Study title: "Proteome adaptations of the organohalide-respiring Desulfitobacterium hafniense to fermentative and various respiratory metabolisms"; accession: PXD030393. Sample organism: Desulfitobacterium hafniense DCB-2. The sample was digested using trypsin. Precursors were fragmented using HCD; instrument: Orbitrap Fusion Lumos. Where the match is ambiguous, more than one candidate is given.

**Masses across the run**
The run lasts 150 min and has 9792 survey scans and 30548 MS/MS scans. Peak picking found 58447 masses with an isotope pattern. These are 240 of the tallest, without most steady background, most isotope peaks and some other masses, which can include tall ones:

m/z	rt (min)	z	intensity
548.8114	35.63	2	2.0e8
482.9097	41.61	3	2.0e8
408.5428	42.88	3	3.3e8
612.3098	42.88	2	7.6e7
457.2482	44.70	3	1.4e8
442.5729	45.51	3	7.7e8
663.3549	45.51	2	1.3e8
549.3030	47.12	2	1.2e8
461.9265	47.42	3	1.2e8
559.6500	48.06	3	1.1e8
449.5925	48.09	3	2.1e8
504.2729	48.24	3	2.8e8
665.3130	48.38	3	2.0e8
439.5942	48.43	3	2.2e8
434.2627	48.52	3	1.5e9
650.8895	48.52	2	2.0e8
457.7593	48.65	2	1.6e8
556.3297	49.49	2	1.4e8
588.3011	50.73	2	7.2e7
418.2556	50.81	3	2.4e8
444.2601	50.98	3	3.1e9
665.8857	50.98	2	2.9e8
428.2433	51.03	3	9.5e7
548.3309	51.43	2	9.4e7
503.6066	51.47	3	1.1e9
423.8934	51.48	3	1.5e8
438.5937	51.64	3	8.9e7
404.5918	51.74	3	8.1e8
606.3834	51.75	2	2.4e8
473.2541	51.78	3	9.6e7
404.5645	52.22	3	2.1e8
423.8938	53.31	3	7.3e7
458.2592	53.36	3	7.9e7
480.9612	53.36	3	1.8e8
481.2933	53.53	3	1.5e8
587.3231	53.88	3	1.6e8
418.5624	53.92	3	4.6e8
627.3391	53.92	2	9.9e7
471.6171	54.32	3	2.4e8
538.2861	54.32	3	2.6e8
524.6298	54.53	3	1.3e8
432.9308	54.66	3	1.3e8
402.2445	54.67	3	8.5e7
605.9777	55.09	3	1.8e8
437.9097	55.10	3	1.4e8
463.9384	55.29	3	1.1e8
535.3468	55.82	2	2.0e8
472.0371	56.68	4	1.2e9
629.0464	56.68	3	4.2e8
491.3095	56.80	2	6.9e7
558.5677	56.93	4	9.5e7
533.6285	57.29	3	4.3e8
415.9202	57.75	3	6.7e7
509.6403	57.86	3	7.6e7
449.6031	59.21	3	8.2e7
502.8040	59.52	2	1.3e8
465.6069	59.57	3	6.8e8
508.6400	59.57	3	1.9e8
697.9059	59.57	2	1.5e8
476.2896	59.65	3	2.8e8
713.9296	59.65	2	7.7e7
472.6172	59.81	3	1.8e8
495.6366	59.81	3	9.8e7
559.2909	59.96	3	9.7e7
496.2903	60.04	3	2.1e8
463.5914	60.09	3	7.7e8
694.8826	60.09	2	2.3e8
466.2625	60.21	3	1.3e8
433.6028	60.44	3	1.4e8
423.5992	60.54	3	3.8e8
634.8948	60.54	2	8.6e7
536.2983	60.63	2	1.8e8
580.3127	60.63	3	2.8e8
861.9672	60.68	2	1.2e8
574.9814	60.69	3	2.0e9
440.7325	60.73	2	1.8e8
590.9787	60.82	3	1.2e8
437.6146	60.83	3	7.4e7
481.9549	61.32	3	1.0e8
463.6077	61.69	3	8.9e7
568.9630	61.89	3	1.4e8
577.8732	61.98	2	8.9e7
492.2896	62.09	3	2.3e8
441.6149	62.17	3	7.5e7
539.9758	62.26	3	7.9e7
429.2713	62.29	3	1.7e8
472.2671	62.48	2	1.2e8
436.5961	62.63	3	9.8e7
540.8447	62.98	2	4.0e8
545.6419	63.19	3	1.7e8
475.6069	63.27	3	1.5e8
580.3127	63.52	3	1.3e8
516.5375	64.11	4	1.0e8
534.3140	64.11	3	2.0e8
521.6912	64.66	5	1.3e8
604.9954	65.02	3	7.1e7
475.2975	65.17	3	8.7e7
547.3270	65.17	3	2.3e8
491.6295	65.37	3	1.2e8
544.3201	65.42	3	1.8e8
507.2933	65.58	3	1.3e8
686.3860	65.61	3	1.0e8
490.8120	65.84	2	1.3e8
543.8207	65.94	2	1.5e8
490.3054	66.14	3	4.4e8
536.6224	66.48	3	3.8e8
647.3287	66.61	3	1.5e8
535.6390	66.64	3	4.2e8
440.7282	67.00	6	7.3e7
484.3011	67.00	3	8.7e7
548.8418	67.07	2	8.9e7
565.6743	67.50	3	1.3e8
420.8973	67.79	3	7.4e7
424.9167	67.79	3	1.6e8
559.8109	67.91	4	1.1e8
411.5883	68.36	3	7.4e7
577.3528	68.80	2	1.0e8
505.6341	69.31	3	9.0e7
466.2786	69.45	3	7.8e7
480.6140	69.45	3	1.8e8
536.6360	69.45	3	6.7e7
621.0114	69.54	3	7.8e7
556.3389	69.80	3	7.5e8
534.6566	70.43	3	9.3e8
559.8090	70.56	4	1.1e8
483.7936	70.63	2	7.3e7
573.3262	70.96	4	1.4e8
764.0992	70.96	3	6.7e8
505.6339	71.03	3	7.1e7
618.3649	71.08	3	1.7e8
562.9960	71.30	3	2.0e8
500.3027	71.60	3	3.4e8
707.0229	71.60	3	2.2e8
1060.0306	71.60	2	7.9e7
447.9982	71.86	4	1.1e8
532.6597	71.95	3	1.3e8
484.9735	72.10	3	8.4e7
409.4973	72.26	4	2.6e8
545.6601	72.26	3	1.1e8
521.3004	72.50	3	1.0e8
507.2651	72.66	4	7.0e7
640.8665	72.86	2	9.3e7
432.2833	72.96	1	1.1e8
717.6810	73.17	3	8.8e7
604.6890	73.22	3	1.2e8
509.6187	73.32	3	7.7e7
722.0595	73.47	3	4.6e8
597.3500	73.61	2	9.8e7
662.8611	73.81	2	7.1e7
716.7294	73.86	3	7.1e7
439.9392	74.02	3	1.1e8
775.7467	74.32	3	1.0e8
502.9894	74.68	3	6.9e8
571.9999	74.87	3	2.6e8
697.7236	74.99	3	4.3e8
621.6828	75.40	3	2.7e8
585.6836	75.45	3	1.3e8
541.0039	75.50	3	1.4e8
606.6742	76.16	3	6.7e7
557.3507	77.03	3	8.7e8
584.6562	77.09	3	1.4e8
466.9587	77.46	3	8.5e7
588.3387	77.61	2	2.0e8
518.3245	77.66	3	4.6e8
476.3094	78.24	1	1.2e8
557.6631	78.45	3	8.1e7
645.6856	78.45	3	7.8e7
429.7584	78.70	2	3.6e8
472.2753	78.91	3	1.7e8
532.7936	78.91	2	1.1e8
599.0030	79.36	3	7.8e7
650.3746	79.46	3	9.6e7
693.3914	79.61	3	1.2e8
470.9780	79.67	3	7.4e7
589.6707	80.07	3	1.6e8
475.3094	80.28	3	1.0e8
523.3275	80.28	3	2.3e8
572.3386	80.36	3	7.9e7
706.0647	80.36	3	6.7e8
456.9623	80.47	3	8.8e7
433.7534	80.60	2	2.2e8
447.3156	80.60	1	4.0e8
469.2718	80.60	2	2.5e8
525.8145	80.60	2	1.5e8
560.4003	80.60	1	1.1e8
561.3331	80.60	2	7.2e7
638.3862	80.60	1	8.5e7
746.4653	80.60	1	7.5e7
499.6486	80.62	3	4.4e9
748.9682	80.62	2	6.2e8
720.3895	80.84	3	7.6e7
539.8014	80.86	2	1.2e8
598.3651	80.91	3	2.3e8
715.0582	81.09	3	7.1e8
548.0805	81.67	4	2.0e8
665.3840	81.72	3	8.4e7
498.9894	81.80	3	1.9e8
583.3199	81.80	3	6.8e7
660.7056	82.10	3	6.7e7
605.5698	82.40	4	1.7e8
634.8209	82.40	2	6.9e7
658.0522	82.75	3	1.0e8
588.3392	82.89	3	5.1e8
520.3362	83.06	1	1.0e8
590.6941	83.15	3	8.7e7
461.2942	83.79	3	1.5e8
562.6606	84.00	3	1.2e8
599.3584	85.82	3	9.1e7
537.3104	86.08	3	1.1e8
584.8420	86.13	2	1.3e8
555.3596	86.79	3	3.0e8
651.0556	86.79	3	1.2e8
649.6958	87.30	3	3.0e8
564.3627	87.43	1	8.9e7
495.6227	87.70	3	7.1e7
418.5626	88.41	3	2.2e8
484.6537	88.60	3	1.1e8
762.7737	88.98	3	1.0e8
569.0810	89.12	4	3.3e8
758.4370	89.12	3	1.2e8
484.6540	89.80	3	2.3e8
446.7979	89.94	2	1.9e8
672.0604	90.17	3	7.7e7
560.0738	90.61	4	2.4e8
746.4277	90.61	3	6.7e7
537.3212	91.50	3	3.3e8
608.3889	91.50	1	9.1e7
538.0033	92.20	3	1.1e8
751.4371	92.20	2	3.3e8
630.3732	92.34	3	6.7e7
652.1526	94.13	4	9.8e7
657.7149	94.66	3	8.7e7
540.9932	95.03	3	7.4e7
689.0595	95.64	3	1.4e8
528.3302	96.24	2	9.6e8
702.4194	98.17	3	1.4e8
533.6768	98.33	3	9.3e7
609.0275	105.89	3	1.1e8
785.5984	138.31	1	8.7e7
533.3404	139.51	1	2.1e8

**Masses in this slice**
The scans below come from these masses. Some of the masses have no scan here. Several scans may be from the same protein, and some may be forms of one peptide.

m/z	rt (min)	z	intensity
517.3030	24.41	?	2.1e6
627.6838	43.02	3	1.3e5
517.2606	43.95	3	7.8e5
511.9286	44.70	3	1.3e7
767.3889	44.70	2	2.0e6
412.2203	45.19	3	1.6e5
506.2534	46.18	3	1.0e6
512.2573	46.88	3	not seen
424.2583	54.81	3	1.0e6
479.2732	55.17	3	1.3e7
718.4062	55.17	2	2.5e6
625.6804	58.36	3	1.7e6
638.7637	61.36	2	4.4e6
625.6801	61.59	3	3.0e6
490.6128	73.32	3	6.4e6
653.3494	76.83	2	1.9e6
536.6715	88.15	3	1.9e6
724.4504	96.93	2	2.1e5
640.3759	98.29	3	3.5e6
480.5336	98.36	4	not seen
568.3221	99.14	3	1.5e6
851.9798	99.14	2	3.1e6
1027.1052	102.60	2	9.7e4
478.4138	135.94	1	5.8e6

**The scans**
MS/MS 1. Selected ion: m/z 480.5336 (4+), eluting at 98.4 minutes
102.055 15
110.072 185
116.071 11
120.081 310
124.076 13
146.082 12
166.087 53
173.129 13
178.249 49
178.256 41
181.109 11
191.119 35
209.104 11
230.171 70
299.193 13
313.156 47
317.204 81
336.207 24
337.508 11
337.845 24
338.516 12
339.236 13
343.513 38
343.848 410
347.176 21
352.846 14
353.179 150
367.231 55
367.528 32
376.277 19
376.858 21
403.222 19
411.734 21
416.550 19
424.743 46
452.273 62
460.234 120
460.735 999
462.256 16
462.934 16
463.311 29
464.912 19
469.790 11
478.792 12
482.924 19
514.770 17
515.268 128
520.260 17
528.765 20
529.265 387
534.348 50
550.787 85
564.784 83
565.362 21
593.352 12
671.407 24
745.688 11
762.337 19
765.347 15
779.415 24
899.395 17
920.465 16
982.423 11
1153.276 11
Best hit: [TMT6plex]-SYLEGALTALHASK[TMT6plex] [90%]
Source protein: IstB domain protein ATP-binding protein (Dhaf_2785, B8FX90)
Ion assignments:
102.055,E immonium
110.072,H immonium
230.171,tag ion
317.204,b1
336.207,y4^2
376.277,y1
452.273,a2
462.256,b2-H2O
463.311,y2
469.790,y7-H2O^2
478.792,y7^2
534.348,y3
565.362,a3
593.352,b3
671.407,y4
779.415,b5

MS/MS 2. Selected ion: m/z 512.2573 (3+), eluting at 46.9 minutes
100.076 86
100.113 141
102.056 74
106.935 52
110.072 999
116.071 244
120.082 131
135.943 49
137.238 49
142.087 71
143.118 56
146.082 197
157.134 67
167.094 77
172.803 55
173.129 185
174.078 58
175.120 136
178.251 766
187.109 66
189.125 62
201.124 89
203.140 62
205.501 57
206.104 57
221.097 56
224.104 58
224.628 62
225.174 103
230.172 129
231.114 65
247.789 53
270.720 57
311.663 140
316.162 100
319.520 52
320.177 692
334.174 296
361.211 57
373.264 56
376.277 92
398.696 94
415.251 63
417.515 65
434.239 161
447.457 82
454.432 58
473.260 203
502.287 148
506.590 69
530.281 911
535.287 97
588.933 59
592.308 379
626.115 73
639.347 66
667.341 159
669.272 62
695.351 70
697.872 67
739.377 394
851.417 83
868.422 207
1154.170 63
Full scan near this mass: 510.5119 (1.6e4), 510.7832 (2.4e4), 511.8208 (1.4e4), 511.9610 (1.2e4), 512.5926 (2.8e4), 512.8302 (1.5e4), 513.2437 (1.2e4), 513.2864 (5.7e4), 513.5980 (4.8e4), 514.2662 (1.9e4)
Best hit: [TMT6plex]-QN[Deamidated]GHEFGTTTGR [90%]; else [TMT6plex]-Q[Deamidated]NGHEFGTTTGR [10%]
Localization is not certain.
Source protein: Adenylosuccinate synthetase (purA, B8G0I5)
Ion assignments, taking the likeliest candidate:
102.056,E immonium
110.072,H immonium
120.082,F immonium
175.120,y1
230.172,tag ion
316.162,y3-NH3
334.174,b4^2
398.696,b5^2
434.239,y4
473.260,b2
502.287,a3
530.281,b3
535.287,y5
592.308,y6
639.347,a4
667.341,b4
739.377,y7
868.422,y8

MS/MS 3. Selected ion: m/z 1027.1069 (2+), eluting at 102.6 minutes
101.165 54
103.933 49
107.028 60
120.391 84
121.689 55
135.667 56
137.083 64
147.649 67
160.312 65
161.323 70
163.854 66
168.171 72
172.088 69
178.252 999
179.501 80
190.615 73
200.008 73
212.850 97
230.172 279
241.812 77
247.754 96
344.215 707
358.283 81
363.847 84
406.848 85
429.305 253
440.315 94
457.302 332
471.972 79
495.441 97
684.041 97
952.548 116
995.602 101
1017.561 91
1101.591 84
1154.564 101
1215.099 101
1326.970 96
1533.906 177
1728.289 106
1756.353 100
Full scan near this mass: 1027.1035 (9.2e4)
Best hit: no reliable match

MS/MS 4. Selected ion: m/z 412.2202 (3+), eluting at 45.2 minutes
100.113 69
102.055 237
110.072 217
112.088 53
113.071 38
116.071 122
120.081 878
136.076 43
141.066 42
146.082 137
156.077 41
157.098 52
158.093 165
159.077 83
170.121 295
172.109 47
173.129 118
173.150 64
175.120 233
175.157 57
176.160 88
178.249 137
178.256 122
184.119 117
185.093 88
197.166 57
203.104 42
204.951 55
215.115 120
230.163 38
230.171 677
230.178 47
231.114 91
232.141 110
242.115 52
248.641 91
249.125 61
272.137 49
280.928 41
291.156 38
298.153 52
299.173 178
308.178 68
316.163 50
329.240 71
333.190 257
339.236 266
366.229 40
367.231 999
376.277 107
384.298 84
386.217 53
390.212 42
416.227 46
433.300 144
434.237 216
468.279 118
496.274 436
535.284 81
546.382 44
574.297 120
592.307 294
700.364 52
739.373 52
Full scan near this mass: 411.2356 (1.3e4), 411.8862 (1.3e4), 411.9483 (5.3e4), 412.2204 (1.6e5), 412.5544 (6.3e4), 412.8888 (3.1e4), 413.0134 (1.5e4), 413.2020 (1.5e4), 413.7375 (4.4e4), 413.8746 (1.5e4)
Compared with scan 2, this peptide measures about 300.11 Da lighter. The peaks in common include that scan's y1, y4, y5, y6 and y7. Shifted by that mass, divided by the ion's charge: scan 2's b4 to 367.231 (b1 here), b4^2 to 184.119 (b1^2 here), b5^2 to 248.641 (b2^2 here).
Best hit: [TMT6plex]-HEFGTTTGR [99%]
Source protein: Adenylosuccinate synthetase (purA, B8G0I5)
Ion assignments:
102.055,E immonium
110.072,H immonium
112.088,R-NH3 immonium
120.081,F immonium
141.066,internal-GT-H2O
158.093,y1-NH3
159.077,internal-GT
175.120,y1
184.119,b1^2
185.093,internal-TT-H2O
203.104,internal-TT
215.115,y2-NH3
230.171,tag ion
232.141,y2
248.641,b2^2
316.163,y3-NH3
333.190,y3
339.236,a1
367.231,b1
416.227,y4-H2O
434.237,y4
468.279,a2
496.274,b2
535.284,y5
574.297,y6-H2O
592.307,y6
700.364,b4
739.373,y7

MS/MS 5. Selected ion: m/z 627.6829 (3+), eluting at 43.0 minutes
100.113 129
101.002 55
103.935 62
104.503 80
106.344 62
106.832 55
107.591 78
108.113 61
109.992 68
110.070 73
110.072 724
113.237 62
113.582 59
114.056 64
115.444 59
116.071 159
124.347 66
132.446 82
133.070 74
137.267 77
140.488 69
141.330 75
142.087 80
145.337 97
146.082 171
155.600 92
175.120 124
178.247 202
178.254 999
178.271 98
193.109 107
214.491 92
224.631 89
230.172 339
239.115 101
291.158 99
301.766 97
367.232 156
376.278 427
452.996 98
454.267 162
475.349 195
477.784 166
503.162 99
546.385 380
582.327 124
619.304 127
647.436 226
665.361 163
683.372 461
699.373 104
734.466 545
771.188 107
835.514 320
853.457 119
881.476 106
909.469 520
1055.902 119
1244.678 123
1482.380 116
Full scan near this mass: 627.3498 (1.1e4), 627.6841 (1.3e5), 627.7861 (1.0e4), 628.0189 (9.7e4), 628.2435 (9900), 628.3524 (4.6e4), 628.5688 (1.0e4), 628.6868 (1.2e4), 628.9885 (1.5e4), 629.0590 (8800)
Best hit: no reliable match

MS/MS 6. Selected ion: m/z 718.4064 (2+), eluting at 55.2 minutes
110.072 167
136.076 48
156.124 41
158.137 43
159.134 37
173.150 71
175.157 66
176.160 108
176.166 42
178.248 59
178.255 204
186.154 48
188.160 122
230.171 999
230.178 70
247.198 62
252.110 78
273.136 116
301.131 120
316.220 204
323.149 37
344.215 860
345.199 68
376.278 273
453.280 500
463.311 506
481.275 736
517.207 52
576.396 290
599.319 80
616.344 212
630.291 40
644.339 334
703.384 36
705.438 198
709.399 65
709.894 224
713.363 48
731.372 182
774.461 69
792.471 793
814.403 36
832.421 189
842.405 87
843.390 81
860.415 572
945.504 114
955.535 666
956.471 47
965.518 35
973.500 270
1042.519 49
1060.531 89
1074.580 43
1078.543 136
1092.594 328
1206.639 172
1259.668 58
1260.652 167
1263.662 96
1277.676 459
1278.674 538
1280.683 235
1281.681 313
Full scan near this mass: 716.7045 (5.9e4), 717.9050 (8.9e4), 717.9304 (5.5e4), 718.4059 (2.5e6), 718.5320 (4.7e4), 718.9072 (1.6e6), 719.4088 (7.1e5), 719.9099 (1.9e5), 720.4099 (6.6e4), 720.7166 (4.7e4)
Best hit: [TMT6plex]-NHYSEISK[TMT6plex] [99%]
Source protein: Antitoxin (Dhaf_1690, B8FPS2)
Ion assignments:
110.072,H immonium
136.076,Y immonium
230.171,tag ion
273.136,internal-HY-CO
301.131,internal-HY
316.220,a1
344.215,b1
376.278,y1
453.280,a2
463.311,y2
481.275,b2
517.207,internal-HYSE
576.396,y3
616.344,a3
644.339,b3
705.438,y4
709.399,precursor-H2O^2
709.894,precursor-NH3^2
713.363,b4-H2O
731.372,b4
774.461,y5-H2O
792.471,y5
832.421,a5
842.405,b5-H2O
843.390,b5-NH3
860.415,b5
945.504,a6
955.535,y6
956.471,b6-NH3
973.500,b6
1042.519,b7-H2O
1060.531,b7
1074.580,y7-H2O
1092.594,y7

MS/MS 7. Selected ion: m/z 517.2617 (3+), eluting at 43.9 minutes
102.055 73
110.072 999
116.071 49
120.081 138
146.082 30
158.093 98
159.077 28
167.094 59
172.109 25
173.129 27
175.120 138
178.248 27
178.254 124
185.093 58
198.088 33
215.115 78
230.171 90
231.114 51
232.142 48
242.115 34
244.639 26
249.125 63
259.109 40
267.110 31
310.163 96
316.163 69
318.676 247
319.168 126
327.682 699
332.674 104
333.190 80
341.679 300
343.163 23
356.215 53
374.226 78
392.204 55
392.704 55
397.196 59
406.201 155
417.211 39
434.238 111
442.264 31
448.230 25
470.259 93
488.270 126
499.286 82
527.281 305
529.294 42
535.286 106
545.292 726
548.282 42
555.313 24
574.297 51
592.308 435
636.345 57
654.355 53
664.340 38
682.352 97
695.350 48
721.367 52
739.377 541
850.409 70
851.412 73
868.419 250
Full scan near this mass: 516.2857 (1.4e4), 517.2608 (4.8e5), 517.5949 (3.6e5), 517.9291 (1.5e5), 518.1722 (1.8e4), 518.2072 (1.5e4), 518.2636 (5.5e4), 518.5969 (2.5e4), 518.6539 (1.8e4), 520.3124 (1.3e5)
Best hit: unassigned

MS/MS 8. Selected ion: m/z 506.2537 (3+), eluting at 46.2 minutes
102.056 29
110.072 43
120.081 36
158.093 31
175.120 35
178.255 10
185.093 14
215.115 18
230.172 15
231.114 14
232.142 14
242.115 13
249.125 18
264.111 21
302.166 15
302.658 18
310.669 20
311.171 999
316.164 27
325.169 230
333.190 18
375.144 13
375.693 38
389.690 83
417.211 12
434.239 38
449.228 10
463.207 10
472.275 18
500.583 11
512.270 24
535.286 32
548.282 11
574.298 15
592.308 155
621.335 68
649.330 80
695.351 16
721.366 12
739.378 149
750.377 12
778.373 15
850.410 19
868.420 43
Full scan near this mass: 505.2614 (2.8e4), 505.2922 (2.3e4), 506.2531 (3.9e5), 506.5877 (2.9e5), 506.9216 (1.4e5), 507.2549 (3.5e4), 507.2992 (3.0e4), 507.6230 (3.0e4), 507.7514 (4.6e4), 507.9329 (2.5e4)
Best hit: [TMT6plex]-QN[Ammonia-loss]GHEFGTTTGR [45%]; else [TMT6plex]-Q[Ammonia-loss]NGHEFGTTTGR [10%]
Localization is not certain.
Source protein: Adenylosuccinate synthetase (purA, B8G0I5), if the peptide is right
Ion assignments, taking the likeliest candidate:
102.056,E immonium
110.072,H immonium
120.081,F immonium
158.093,y1-NH3
175.120,y1
215.115,y2-NH3
230.172,tag ion
232.142,y2
316.164,y3-NH3
325.169,b4^2
333.190,y3
389.690,b5^2
417.211,y4-NH3
434.239,y4
512.270,b3
535.286,y5
574.298,y6-H2O
592.308,y6
621.335,a4
649.330,b4
721.366,y7-H2O
739.378,y7
750.377,a5
778.373,b5
850.410,y8-H2O
868.420,y8

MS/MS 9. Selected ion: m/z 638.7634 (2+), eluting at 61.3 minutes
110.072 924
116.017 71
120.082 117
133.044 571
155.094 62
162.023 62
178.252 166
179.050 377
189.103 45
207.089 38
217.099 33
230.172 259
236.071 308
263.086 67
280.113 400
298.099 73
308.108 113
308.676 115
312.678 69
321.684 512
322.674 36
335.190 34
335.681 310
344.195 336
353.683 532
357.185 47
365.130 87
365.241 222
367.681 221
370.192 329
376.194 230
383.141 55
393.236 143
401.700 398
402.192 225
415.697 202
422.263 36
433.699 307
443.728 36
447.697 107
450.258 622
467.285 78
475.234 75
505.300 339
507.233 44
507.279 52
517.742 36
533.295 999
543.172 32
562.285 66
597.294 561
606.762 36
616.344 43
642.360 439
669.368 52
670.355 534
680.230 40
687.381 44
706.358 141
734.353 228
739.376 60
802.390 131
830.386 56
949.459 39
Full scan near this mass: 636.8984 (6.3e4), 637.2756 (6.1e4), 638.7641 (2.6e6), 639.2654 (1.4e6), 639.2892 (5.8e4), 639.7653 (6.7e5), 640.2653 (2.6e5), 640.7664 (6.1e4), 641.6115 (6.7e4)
Best hit: [TMT6plex]-YGM[Oxidation]HC[Carbamidomethyl]FGC[Carbamidomethyl] [99%]
Source protein: DUF1858 domain-containing protein (Dhaf_1071, B8FZQ7)
Ion assignments:
110.072,H immonium
120.082,F immonium
133.044,C(cam) immonium
179.050,y1
230.172,tag ion
236.071,y2
365.130,y3-H2O
365.241,a1
367.681,b4^2
383.141,y3
393.236,b1
422.263,a2
447.697,b5^2
450.258,b2
533.295,b3-CH4SO
543.172,y4
597.294,b3
606.762,precursor-CH4SO^2
670.355,b4-CH4SO
680.230,y5
706.358,a4
734.353,b4
830.386,b5-CH4SO

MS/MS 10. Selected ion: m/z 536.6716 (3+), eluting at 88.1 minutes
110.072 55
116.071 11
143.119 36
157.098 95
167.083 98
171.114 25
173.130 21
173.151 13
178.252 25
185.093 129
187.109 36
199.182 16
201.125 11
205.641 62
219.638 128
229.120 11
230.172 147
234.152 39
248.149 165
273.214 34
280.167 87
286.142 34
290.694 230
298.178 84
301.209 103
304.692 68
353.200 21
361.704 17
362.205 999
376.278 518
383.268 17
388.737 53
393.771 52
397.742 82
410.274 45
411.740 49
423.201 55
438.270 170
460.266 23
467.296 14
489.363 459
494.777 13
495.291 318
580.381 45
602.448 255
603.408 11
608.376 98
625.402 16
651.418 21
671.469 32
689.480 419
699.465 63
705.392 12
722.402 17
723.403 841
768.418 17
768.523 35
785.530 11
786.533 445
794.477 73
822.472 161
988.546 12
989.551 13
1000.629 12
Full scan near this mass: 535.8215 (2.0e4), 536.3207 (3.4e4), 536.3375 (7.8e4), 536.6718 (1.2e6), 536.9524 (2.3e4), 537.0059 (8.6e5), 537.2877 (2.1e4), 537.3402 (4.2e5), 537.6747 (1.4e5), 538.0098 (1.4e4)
Best hit: [TMT6plex]-AHGIDVPSLIK[TMT6plex] [99%]
Source protein: DUF1858 domain-containing protein (Dhaf_1071, B8FZQ7)
Ion assignments:
110.072,H immonium
143.119,internal-GI-CO
157.098,internal-PS-CO
167.083,internal-PS-H2O
171.114,internal-GI
173.130,internal-SL-CO
185.093,internal-PS
201.125,internal-SL
219.638,b2^2
229.120,internal-ID
230.172,tag ion
248.149,b3^2
273.214,a1
280.167,internal-PSL-H2O
286.142,internal-GID
298.178,internal-PSL
301.209,b1
304.692,b4^2
353.200,b5-H2O^2
362.205,b5^2
376.278,y1
393.771,y5^2
410.274,a2
411.740,b6^2
423.201,internal-HGID
438.270,b2
460.266,b7^2
467.296,a3
489.363,y2
494.777,b8-H2O^2
495.291,b3
580.381,a4
602.448,y3
608.376,b4
671.469,y4-H2O
689.480,y4
705.392,b5-H2O
723.403,b5
768.523,y5-H2O
786.533,y5
794.477,a6
822.472,b6
988.546,b8-H2O
989.551,b8-H2O M+1
1000.629,y7

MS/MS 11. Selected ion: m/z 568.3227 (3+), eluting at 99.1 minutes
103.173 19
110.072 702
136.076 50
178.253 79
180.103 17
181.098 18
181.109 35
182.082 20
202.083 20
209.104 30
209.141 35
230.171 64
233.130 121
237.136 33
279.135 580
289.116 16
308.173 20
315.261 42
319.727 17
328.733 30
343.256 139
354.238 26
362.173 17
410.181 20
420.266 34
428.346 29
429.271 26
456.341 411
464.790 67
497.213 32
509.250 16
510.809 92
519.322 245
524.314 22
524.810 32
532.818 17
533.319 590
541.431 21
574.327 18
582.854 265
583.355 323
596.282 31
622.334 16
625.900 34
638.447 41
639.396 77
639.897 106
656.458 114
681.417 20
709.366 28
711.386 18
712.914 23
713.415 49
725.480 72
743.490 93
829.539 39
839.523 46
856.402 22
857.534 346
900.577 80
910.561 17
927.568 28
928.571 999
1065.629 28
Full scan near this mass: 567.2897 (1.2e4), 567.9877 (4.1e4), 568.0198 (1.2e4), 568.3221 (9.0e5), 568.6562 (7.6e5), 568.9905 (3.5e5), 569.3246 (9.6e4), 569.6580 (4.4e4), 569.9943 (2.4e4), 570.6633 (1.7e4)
Best hit: [TMT6plex]-LLISSNAHVIM[Oxidation]PY [99%]
Source protein: Adenylosuccinate synthetase (purA, B8G0I5)
Ion assignments:
110.072,H immonium
136.076,Y immonium
181.109,internal-AH-CO
182.082,y1
202.083,internal-SN
209.104,internal-AH
209.141,internal-HV-CO
230.171,tag ion
237.136,internal-HV
279.135,y2
289.116,internal-SSN
308.173,internal-AHV
315.261,a1
343.256,b1
362.173,y3-CH4SO
410.181,internal-SNAH
428.346,a2
456.341,b2
524.314,b8-H2O^2
524.810,b8-NH3^2
533.319,b8^2
541.431,a3
574.327,y5-CH4SO
582.854,b9^2
583.355,b9^2 M+1
638.447,b4-H2O
639.396,b10^2
639.897,b10^2 M+1
656.458,b4
711.386,y6-CH4SO
712.914,b11^2
725.480,b5-H2O
743.490,b5
829.539,a6
839.523,b6-H2O
857.534,b6
900.577,a7
910.561,b7-H2O
928.571,b7
1065.629,b8

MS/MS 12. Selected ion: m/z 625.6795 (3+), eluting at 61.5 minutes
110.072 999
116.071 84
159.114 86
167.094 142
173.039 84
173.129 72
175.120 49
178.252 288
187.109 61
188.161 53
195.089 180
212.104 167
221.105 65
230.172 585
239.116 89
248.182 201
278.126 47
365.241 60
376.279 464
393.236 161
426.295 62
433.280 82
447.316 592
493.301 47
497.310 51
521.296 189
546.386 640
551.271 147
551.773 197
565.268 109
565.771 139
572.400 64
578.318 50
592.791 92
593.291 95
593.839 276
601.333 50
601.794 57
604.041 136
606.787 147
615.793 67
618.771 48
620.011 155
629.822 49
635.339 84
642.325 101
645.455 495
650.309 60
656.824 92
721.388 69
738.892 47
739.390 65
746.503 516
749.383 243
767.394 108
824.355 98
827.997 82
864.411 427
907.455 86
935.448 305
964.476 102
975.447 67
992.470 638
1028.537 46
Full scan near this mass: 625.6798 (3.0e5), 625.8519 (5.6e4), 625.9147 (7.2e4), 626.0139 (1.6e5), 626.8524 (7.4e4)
Best hit: [TMT6plex]-YQGGNN[Deamidated]AGHTVVAK[TMT6plex] [98%]
Source protein: Adenylosuccinate synthetase (purA, B8G0I5)
Ion assignments:
110.072,H immonium
167.094,internal-GH-CO
195.089,internal-GH
221.105,internal-HT-H2O
230.172,tag ion
239.116,internal-HT
365.241,a1
376.279,y1
393.236,b1
433.280,y6-H2O^2
447.316,y2
493.301,a2
497.310,y8-H2O^2
521.296,b2
546.386,y3
565.268,b9^2
565.771,b9^2 M+1
578.318,b3
606.787,b10-H2O^2
615.793,b10^2
635.339,b4
645.455,y4
721.388,a5
746.503,y5
749.383,b5
864.411,b6
907.455,a7
935.448,b7
964.476,a8
975.447,b8-NH3
992.470,b8

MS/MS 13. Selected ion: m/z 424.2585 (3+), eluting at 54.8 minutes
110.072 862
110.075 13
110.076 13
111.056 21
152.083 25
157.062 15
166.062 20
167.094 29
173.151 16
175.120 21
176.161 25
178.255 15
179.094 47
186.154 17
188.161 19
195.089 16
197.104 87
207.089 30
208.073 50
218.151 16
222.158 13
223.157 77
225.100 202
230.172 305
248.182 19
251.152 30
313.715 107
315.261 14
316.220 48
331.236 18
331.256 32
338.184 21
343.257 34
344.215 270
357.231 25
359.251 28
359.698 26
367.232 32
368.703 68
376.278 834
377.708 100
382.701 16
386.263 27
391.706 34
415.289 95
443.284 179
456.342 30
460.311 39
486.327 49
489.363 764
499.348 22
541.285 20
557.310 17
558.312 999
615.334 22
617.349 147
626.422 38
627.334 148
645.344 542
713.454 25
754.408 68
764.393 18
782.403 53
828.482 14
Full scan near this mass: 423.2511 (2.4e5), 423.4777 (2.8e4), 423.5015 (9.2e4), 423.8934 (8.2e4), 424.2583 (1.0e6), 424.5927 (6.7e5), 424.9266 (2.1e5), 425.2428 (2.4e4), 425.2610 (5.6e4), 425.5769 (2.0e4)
Best hit: [TMT6plex]-NVDSHIK[TMT6plex] [99%]
Source protein: Stage 0 sporulation protein A homolog (Dhaf_2159, B8FS55)
Ion assignments:
110.072,H immonium
197.104,internal-SH-CO
207.089,internal-SH-H2O
223.157,internal-HI-CO
225.100,internal-SH
230.172,tag ion
251.152,internal-HI
313.715,y3^2
316.220,a1
338.184,internal-SHI
344.215,b1
357.231,y4^2
359.251,y1-NH3
376.278,y1
382.701,b5-H2O^2
391.706,b5^2
415.289,a2
443.284,b2
489.363,y2
541.285,b3-NH3
558.312,b3
617.349,a4
626.422,y3
627.334,b4-H2O
645.344,b4
713.454,y4
754.408,a5
764.393,b5-H2O
782.403,b5
828.482,y5

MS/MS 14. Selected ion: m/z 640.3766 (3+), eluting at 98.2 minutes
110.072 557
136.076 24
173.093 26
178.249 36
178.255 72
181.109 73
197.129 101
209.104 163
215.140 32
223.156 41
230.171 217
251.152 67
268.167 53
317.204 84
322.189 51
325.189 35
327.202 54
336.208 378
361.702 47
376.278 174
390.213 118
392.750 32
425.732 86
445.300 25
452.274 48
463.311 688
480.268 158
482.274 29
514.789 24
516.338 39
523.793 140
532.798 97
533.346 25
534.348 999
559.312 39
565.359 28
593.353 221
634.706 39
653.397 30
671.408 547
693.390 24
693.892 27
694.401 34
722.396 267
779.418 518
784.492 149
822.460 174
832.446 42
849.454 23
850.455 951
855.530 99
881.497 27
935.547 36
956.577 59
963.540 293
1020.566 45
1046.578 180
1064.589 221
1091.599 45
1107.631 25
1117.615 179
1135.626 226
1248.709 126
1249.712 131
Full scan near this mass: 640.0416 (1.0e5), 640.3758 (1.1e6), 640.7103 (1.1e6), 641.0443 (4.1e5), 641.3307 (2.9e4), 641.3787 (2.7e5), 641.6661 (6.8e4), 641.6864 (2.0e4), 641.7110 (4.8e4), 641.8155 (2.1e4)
The same neutral mass as scan 1, in a different charge state and at about the same time. Shared peaks include scan 1's b1, b3, b5, y1, y2, y3, y4 and y4^2.
Best hit: [TMT6plex]-SYLEGALTALHASK[TMT6plex] [99%]
Source protein: IstB domain protein ATP-binding protein (Dhaf_2785, B8FX90)
Ion assignments:
110.072,H immonium
136.076,Y immonium
173.093,internal-TA
181.109,internal-HA-CO
197.129,internal-LT-H2O
209.104,internal-HA
215.140,internal-LT
223.156,y2-H2O^2
230.171,tag ion
251.152,internal-LH
317.204,b1
322.189,internal-ALH
327.202,y4-H2O^2
336.208,y4^2
376.278,y1
392.750,y5^2
445.300,y2-H2O
452.274,a2
463.311,y2
480.268,b2
516.338,y3-H2O
534.348,y3
565.359,a3
593.353,b3
634.706,precursor-NH3^3
653.397,y4-H2O
671.408,y4
693.390,b11^2
693.892,b11^2 M+1
694.401,a4
722.396,b4
779.418,b5
784.492,y5
822.460,a6
832.446,b6-H2O
850.455,b6
855.530,y6
935.547,a7
956.577,y7
963.540,b7
1046.578,b8-H2O
1064.589,b8
1107.631,a9
1117.615,b9-H2O
1135.626,b9
1248.709,b10
1249.712,b10 M+1

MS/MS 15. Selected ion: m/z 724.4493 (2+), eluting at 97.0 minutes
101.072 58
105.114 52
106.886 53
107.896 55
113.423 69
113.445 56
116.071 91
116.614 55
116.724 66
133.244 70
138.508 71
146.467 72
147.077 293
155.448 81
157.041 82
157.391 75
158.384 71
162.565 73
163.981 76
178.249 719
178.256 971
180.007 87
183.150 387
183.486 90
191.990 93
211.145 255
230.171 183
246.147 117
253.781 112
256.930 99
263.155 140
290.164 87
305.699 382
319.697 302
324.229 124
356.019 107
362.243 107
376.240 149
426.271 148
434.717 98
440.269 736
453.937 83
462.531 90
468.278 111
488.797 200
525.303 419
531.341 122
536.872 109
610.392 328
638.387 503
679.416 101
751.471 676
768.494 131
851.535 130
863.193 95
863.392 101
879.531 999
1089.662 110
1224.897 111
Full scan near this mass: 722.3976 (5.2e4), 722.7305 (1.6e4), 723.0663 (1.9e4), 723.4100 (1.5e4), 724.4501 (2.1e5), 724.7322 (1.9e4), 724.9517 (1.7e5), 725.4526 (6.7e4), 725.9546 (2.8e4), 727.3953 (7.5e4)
Best hit: [TMT6plex]-THGLLQPILVQ [99%]
Source protein: ParB-like partition protein (Dhaf_4953, B8G0K9)
Ion assignments:
101.072,Q immonium
147.077,y1
230.171,tag ion
246.147,y2
324.229,internal-PIL
376.240,b5^2
440.269,b6^2
468.278,b2
488.797,b7^2
525.303,b3
610.392,a4
638.387,b4
751.471,b5
851.535,a6
879.531,b6
1089.662,b8

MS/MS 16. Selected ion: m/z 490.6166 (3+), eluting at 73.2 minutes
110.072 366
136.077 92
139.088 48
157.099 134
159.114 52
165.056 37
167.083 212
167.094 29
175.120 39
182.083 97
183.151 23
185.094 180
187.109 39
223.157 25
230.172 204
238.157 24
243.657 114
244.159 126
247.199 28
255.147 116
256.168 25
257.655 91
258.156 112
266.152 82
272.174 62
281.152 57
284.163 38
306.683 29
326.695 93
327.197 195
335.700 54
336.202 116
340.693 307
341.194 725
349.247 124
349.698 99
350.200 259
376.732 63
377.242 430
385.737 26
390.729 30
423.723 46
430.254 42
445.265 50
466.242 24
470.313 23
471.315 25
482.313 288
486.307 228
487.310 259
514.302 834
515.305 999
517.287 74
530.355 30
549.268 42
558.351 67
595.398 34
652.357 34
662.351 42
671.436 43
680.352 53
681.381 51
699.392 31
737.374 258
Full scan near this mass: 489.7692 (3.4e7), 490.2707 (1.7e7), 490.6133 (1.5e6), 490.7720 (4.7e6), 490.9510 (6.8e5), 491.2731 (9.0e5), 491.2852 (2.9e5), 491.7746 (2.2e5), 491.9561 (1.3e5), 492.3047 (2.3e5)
Best hit: [TMT6plex]-TNLIHLTESGR [70%]; else [TMT6plex]-AESYGHIPLPR via the M+1 peak [15%]
Another sequence also explains some of the peaks.
Source protein: Transcriptional regulator, MarR family (Dhaf_1642, B8FPG3), if the peptide is right
Ion assignments, taking the likeliest candidate:
110.072,H immonium
175.120,y1
230.172,tag ion
445.265,b2
530.355,a3
549.268,y5
558.351,b3
662.351,y6
671.436,b4

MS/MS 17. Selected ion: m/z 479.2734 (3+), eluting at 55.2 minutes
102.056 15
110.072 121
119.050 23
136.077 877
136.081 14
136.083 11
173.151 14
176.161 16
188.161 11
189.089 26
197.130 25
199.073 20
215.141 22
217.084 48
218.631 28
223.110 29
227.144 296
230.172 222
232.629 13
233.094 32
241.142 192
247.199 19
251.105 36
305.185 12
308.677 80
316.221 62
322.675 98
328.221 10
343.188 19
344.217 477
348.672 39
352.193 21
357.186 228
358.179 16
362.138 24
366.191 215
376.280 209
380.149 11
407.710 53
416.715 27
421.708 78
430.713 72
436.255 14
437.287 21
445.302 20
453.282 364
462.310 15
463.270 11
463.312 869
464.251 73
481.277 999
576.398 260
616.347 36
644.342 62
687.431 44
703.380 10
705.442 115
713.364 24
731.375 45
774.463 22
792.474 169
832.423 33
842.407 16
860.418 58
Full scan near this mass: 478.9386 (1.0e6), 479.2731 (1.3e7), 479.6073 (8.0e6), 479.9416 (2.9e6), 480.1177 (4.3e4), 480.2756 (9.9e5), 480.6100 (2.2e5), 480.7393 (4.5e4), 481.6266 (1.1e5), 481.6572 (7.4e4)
The same neutral mass as scan 6, at another charge and at about the same time. Recurring here: scan 6's b3, b4, b5, y1, y2, y3, y4 and y5.
Best hit: [TMT6plex]-NHYSEISK[TMT6plex] [99%]
Source protein: Antitoxin (Dhaf_1690, B8FPS2)
Ion assignments:
102.056,E immonium
110.072,H immonium
136.077,Y immonium
189.089,internal-SE-CO
199.073,internal-SE-H2O
217.084,internal-SE
223.110,internal-YS-CO
230.172,tag ion
232.629,b2-NH3^2
233.094,internal-YS-H2O
241.142,b2^2
251.105,internal-YS
316.221,a1
322.675,b3^2
344.217,b1
357.186,b4-H2O^2
362.138,internal-YSE-H2O
366.191,b4^2
376.280,y1
380.149,internal-YSE
421.708,b5-H2O^2
430.713,b5^2
445.302,y2-H2O
453.282,a2
463.270,b2-H2O
463.312,y2
464.251,b2-NH3
481.277,b2
576.398,y3
616.347,a3
644.342,b3
687.431,y4-H2O
703.380,a4
705.442,y4
713.364,b4-H2O
731.375,b4
774.463,y5-H2O
792.474,y5
832.423,a5
842.407,b5-H2O
860.418,b5

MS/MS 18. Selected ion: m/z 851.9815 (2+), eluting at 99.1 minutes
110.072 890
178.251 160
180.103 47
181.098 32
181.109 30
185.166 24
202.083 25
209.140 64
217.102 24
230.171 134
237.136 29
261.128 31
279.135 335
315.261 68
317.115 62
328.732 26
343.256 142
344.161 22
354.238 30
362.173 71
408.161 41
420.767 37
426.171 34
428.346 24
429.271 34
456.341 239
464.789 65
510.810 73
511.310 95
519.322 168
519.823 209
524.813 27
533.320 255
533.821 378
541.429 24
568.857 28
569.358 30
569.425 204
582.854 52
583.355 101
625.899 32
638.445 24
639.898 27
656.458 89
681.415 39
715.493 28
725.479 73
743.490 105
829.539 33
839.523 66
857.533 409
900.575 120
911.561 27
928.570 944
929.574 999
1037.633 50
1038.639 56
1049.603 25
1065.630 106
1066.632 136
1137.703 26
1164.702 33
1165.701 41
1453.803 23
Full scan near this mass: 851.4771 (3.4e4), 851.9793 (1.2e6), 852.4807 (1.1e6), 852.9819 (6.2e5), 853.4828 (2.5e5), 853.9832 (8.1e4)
The same neutral mass as scan 11, at another charge and at about the same time. The peaks in common include that scan's b4, b5, b6, b7, b8, b8^2, b9^2 and y2.
Best hit: [TMT6plex]-LLISSNAHVIM[Oxidation]PY [99%]
Source protein: Adenylosuccinate synthetase (purA, B8G0I5)
Ion assignments:
110.072,H immonium
202.083,internal-SN
209.140,internal-HV-CO
230.171,tag ion
237.136,internal-HV
261.128,internal-IM[Oxidation]
279.135,y2
315.261,a1
343.256,b1
362.173,y3-CH4SO
408.161,y3-H2O
426.171,y3
428.346,a2
456.341,b2
533.320,b8^2
541.429,a3
569.425,b3
582.854,b9^2
638.445,b4-H2O
656.458,b4
715.493,a5
725.479,b5-H2O
743.490,b5
829.539,a6
839.523,b6-H2O
857.533,b6
900.575,a7
928.570,b7
929.574,b7 M+1
1037.633,a8
1038.639,a8 M+1
1065.630,b8
1066.632,b8 M+1
1164.702,b9
1165.701,b9 M+1

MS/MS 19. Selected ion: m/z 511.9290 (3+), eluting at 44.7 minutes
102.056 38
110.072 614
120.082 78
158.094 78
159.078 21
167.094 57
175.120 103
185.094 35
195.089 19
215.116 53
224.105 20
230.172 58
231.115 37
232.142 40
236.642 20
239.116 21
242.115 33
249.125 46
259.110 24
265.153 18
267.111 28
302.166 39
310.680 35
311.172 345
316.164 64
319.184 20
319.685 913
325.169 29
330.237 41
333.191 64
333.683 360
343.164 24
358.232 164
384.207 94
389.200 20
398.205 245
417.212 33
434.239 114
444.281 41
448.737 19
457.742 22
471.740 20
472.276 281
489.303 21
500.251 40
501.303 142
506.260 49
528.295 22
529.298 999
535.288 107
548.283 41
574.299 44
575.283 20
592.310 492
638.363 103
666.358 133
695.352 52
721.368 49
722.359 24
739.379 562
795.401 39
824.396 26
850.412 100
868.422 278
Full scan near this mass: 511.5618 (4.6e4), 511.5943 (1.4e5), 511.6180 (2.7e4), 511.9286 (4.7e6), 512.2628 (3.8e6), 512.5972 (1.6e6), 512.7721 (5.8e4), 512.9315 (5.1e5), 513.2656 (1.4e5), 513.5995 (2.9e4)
Against scan 2, this peptide measures about 0.98 Da lighter. Recurring here: that scan's y1, y4, y5, y6, y7 and y8. Shifted by that mass, divided by the ion's charge: that scan's b2 to 472.276, b3 to 529.298, b4 to 666.358, b4^2 to 333.683, b5^2 to 398.205.
Best hit: [TMT6plex]-QNGHEFGTTTGR [99%]
Source protein: Adenylosuccinate synthetase (purA, B8G0I5)
Ion assignments:
102.056,E immonium
110.072,H immonium
120.082,F immonium
158.094,y1-NH3
159.078,internal-GT
167.094,internal-GH-CO
175.120,y1
195.089,internal-GH
215.116,y2-NH3
230.172,tag ion
232.142,y2
239.116,internal-HE-CO
267.111,internal-HE
316.164,y3-NH3
325.169,b4-NH3^2
330.237,a1
333.191,y3
333.683,b4^2
358.232,b1
389.200,b5-H2O^2
398.205,b5^2
417.212,y4-NH3
434.239,y4
444.281,a2
471.740,b6^2
472.276,b2
500.251,b7^2
501.303,a3
529.298,b3
535.288,y5
574.299,y6-H2O
575.283,y6-NH3
592.310,y6
638.363,a4
666.358,b4
721.368,y7-H2O
722.359,y7-NH3
739.379,y7
795.401,b5
850.412,y8-H2O
868.422,y8

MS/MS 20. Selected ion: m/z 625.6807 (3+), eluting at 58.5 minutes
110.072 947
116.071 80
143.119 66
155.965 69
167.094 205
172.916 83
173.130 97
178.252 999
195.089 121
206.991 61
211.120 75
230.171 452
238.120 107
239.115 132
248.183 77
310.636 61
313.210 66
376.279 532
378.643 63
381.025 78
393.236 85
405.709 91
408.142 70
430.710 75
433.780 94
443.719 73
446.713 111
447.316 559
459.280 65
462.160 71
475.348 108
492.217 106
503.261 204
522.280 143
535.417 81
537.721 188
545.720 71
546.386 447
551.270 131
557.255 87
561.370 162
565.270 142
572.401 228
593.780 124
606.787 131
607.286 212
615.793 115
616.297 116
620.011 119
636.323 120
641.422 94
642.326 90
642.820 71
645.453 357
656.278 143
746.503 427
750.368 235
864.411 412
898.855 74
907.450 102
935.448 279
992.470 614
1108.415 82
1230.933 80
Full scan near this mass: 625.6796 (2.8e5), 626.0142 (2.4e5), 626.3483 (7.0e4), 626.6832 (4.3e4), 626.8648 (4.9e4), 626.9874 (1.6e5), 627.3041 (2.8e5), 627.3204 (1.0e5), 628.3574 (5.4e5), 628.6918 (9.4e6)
The same precursor as scan 12, but 3 min earlier. A modification may sit on another residue here, which would move the fragments between the two sites. Shared peaks include scan 12's b8, b9^2, b10^2, y1, y2, y3, y4 and y5.
Best hit: [TMT6plex]-YQ[Deamidated]GGNNAGHTVVAK[TMT6plex] [99%]
Source protein: Adenylosuccinate synthetase (purA, B8G0I5)
Ion assignments:
110.072,H immonium
167.094,internal-GH-CO
195.089,internal-GH
211.120,internal-HT-CO
230.171,tag ion
239.115,internal-HT
376.279,y1
393.236,b1
447.316,y2
522.280,b2
546.386,y3
565.270,b9^2
606.787,b10-H2O^2
615.793,b10^2
616.297,b10^2 M+1
620.011,precursor-NH3^3
636.323,b4
645.453,y4
746.503,y5
750.368,b5
864.411,b6
907.450,a7
935.448,b7
992.470,b8

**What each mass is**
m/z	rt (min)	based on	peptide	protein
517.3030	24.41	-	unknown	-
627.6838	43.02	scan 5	unknown	-
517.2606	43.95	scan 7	unknown	-
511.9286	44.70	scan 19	[TMT6plex]-QNGHEFGTTTGR	purA
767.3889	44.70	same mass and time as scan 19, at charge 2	[TMT6plex]-QNGHEFGTTTGR	purA
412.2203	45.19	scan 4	[TMT6plex]-HEFGTTTGR	purA
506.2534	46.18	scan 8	[TMT6plex]-QN[Ammonia-loss]GHEFGTTTGR (only a guess)	purA, if the peptide is right
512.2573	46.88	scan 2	[TMT6plex]-QN[Deamidated]GHEFGTTTGR (site uncertain)	purA
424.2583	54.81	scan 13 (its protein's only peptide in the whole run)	[TMT6plex]-NVDSHIK[TMT6plex]	Stage 0 sporulation protein A homolog (B8FS55) (rests on one peptide)
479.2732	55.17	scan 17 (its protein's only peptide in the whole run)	[TMT6plex]-NHYSEISK[TMT6plex]	Antitoxin (B8FPS2) (rests on one peptide)
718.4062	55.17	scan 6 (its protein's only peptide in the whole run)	[TMT6plex]-NHYSEISK[TMT6plex]	Antitoxin (B8FPS2) (rests on one peptide)
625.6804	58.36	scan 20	[TMT6plex]-YQ[Deamidated]GGNNAGHTVVAK[TMT6plex]	purA
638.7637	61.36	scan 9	[TMT6plex]-YGM[Oxidation]HC[Carbamidomethyl]FGC[Carbamidomethyl]	DUF1858 domain-containing protein (B8FZQ7)
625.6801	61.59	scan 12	[TMT6plex]-YQGGNN[Deamidated]AGHTVVAK[TMT6plex]	purA
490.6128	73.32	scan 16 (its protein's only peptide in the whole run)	[TMT6plex]-TNLIHLTESGR (uncertain)	Transcriptional regulator, MarR family (B8FPG3), if the peptide is right (rests on one peptide)
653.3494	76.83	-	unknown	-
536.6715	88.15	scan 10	[TMT6plex]-AHGIDVPSLIK[TMT6plex]	DUF1858 domain-containing protein (B8FZQ7)
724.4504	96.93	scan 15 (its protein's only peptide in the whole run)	[TMT6plex]-THGLLQPILVQ	ParB-like partition protein (B8G0K9) (rests on one peptide)
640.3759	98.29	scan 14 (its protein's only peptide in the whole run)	[TMT6plex]-SYLEGALTALHASK[TMT6plex]	IstB domain protein ATP-binding protein (B8FX90) (rests on one peptide)
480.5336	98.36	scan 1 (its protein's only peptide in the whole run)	[TMT6plex]-SYLEGALTALHASK[TMT6plex]	IstB domain protein ATP-binding protein (B8FX90) (rests on one peptide)
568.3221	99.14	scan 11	[TMT6plex]-LLISSNAHVIM[Oxidation]PY	purA
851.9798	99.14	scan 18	[TMT6plex]-LLISSNAHVIM[Oxidation]PY	purA
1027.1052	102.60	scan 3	unknown	-
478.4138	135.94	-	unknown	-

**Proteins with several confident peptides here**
- Scans 2, 4, 11, 12, 18, 19 and 20: 4 peptides of Adenylosuccinate synthetase (purA, B8G0I5). These scans cover residues 33-46, 96-108 and 291-302 of its 427 residues. Scan 8 may belong here too.
- Scans 9 and 10: 2 peptides of DUF1858 domain-containing protein (Dhaf_1071, B8FZQ7). These scans cover residues 25-32 and 46-56 of its 66 residues.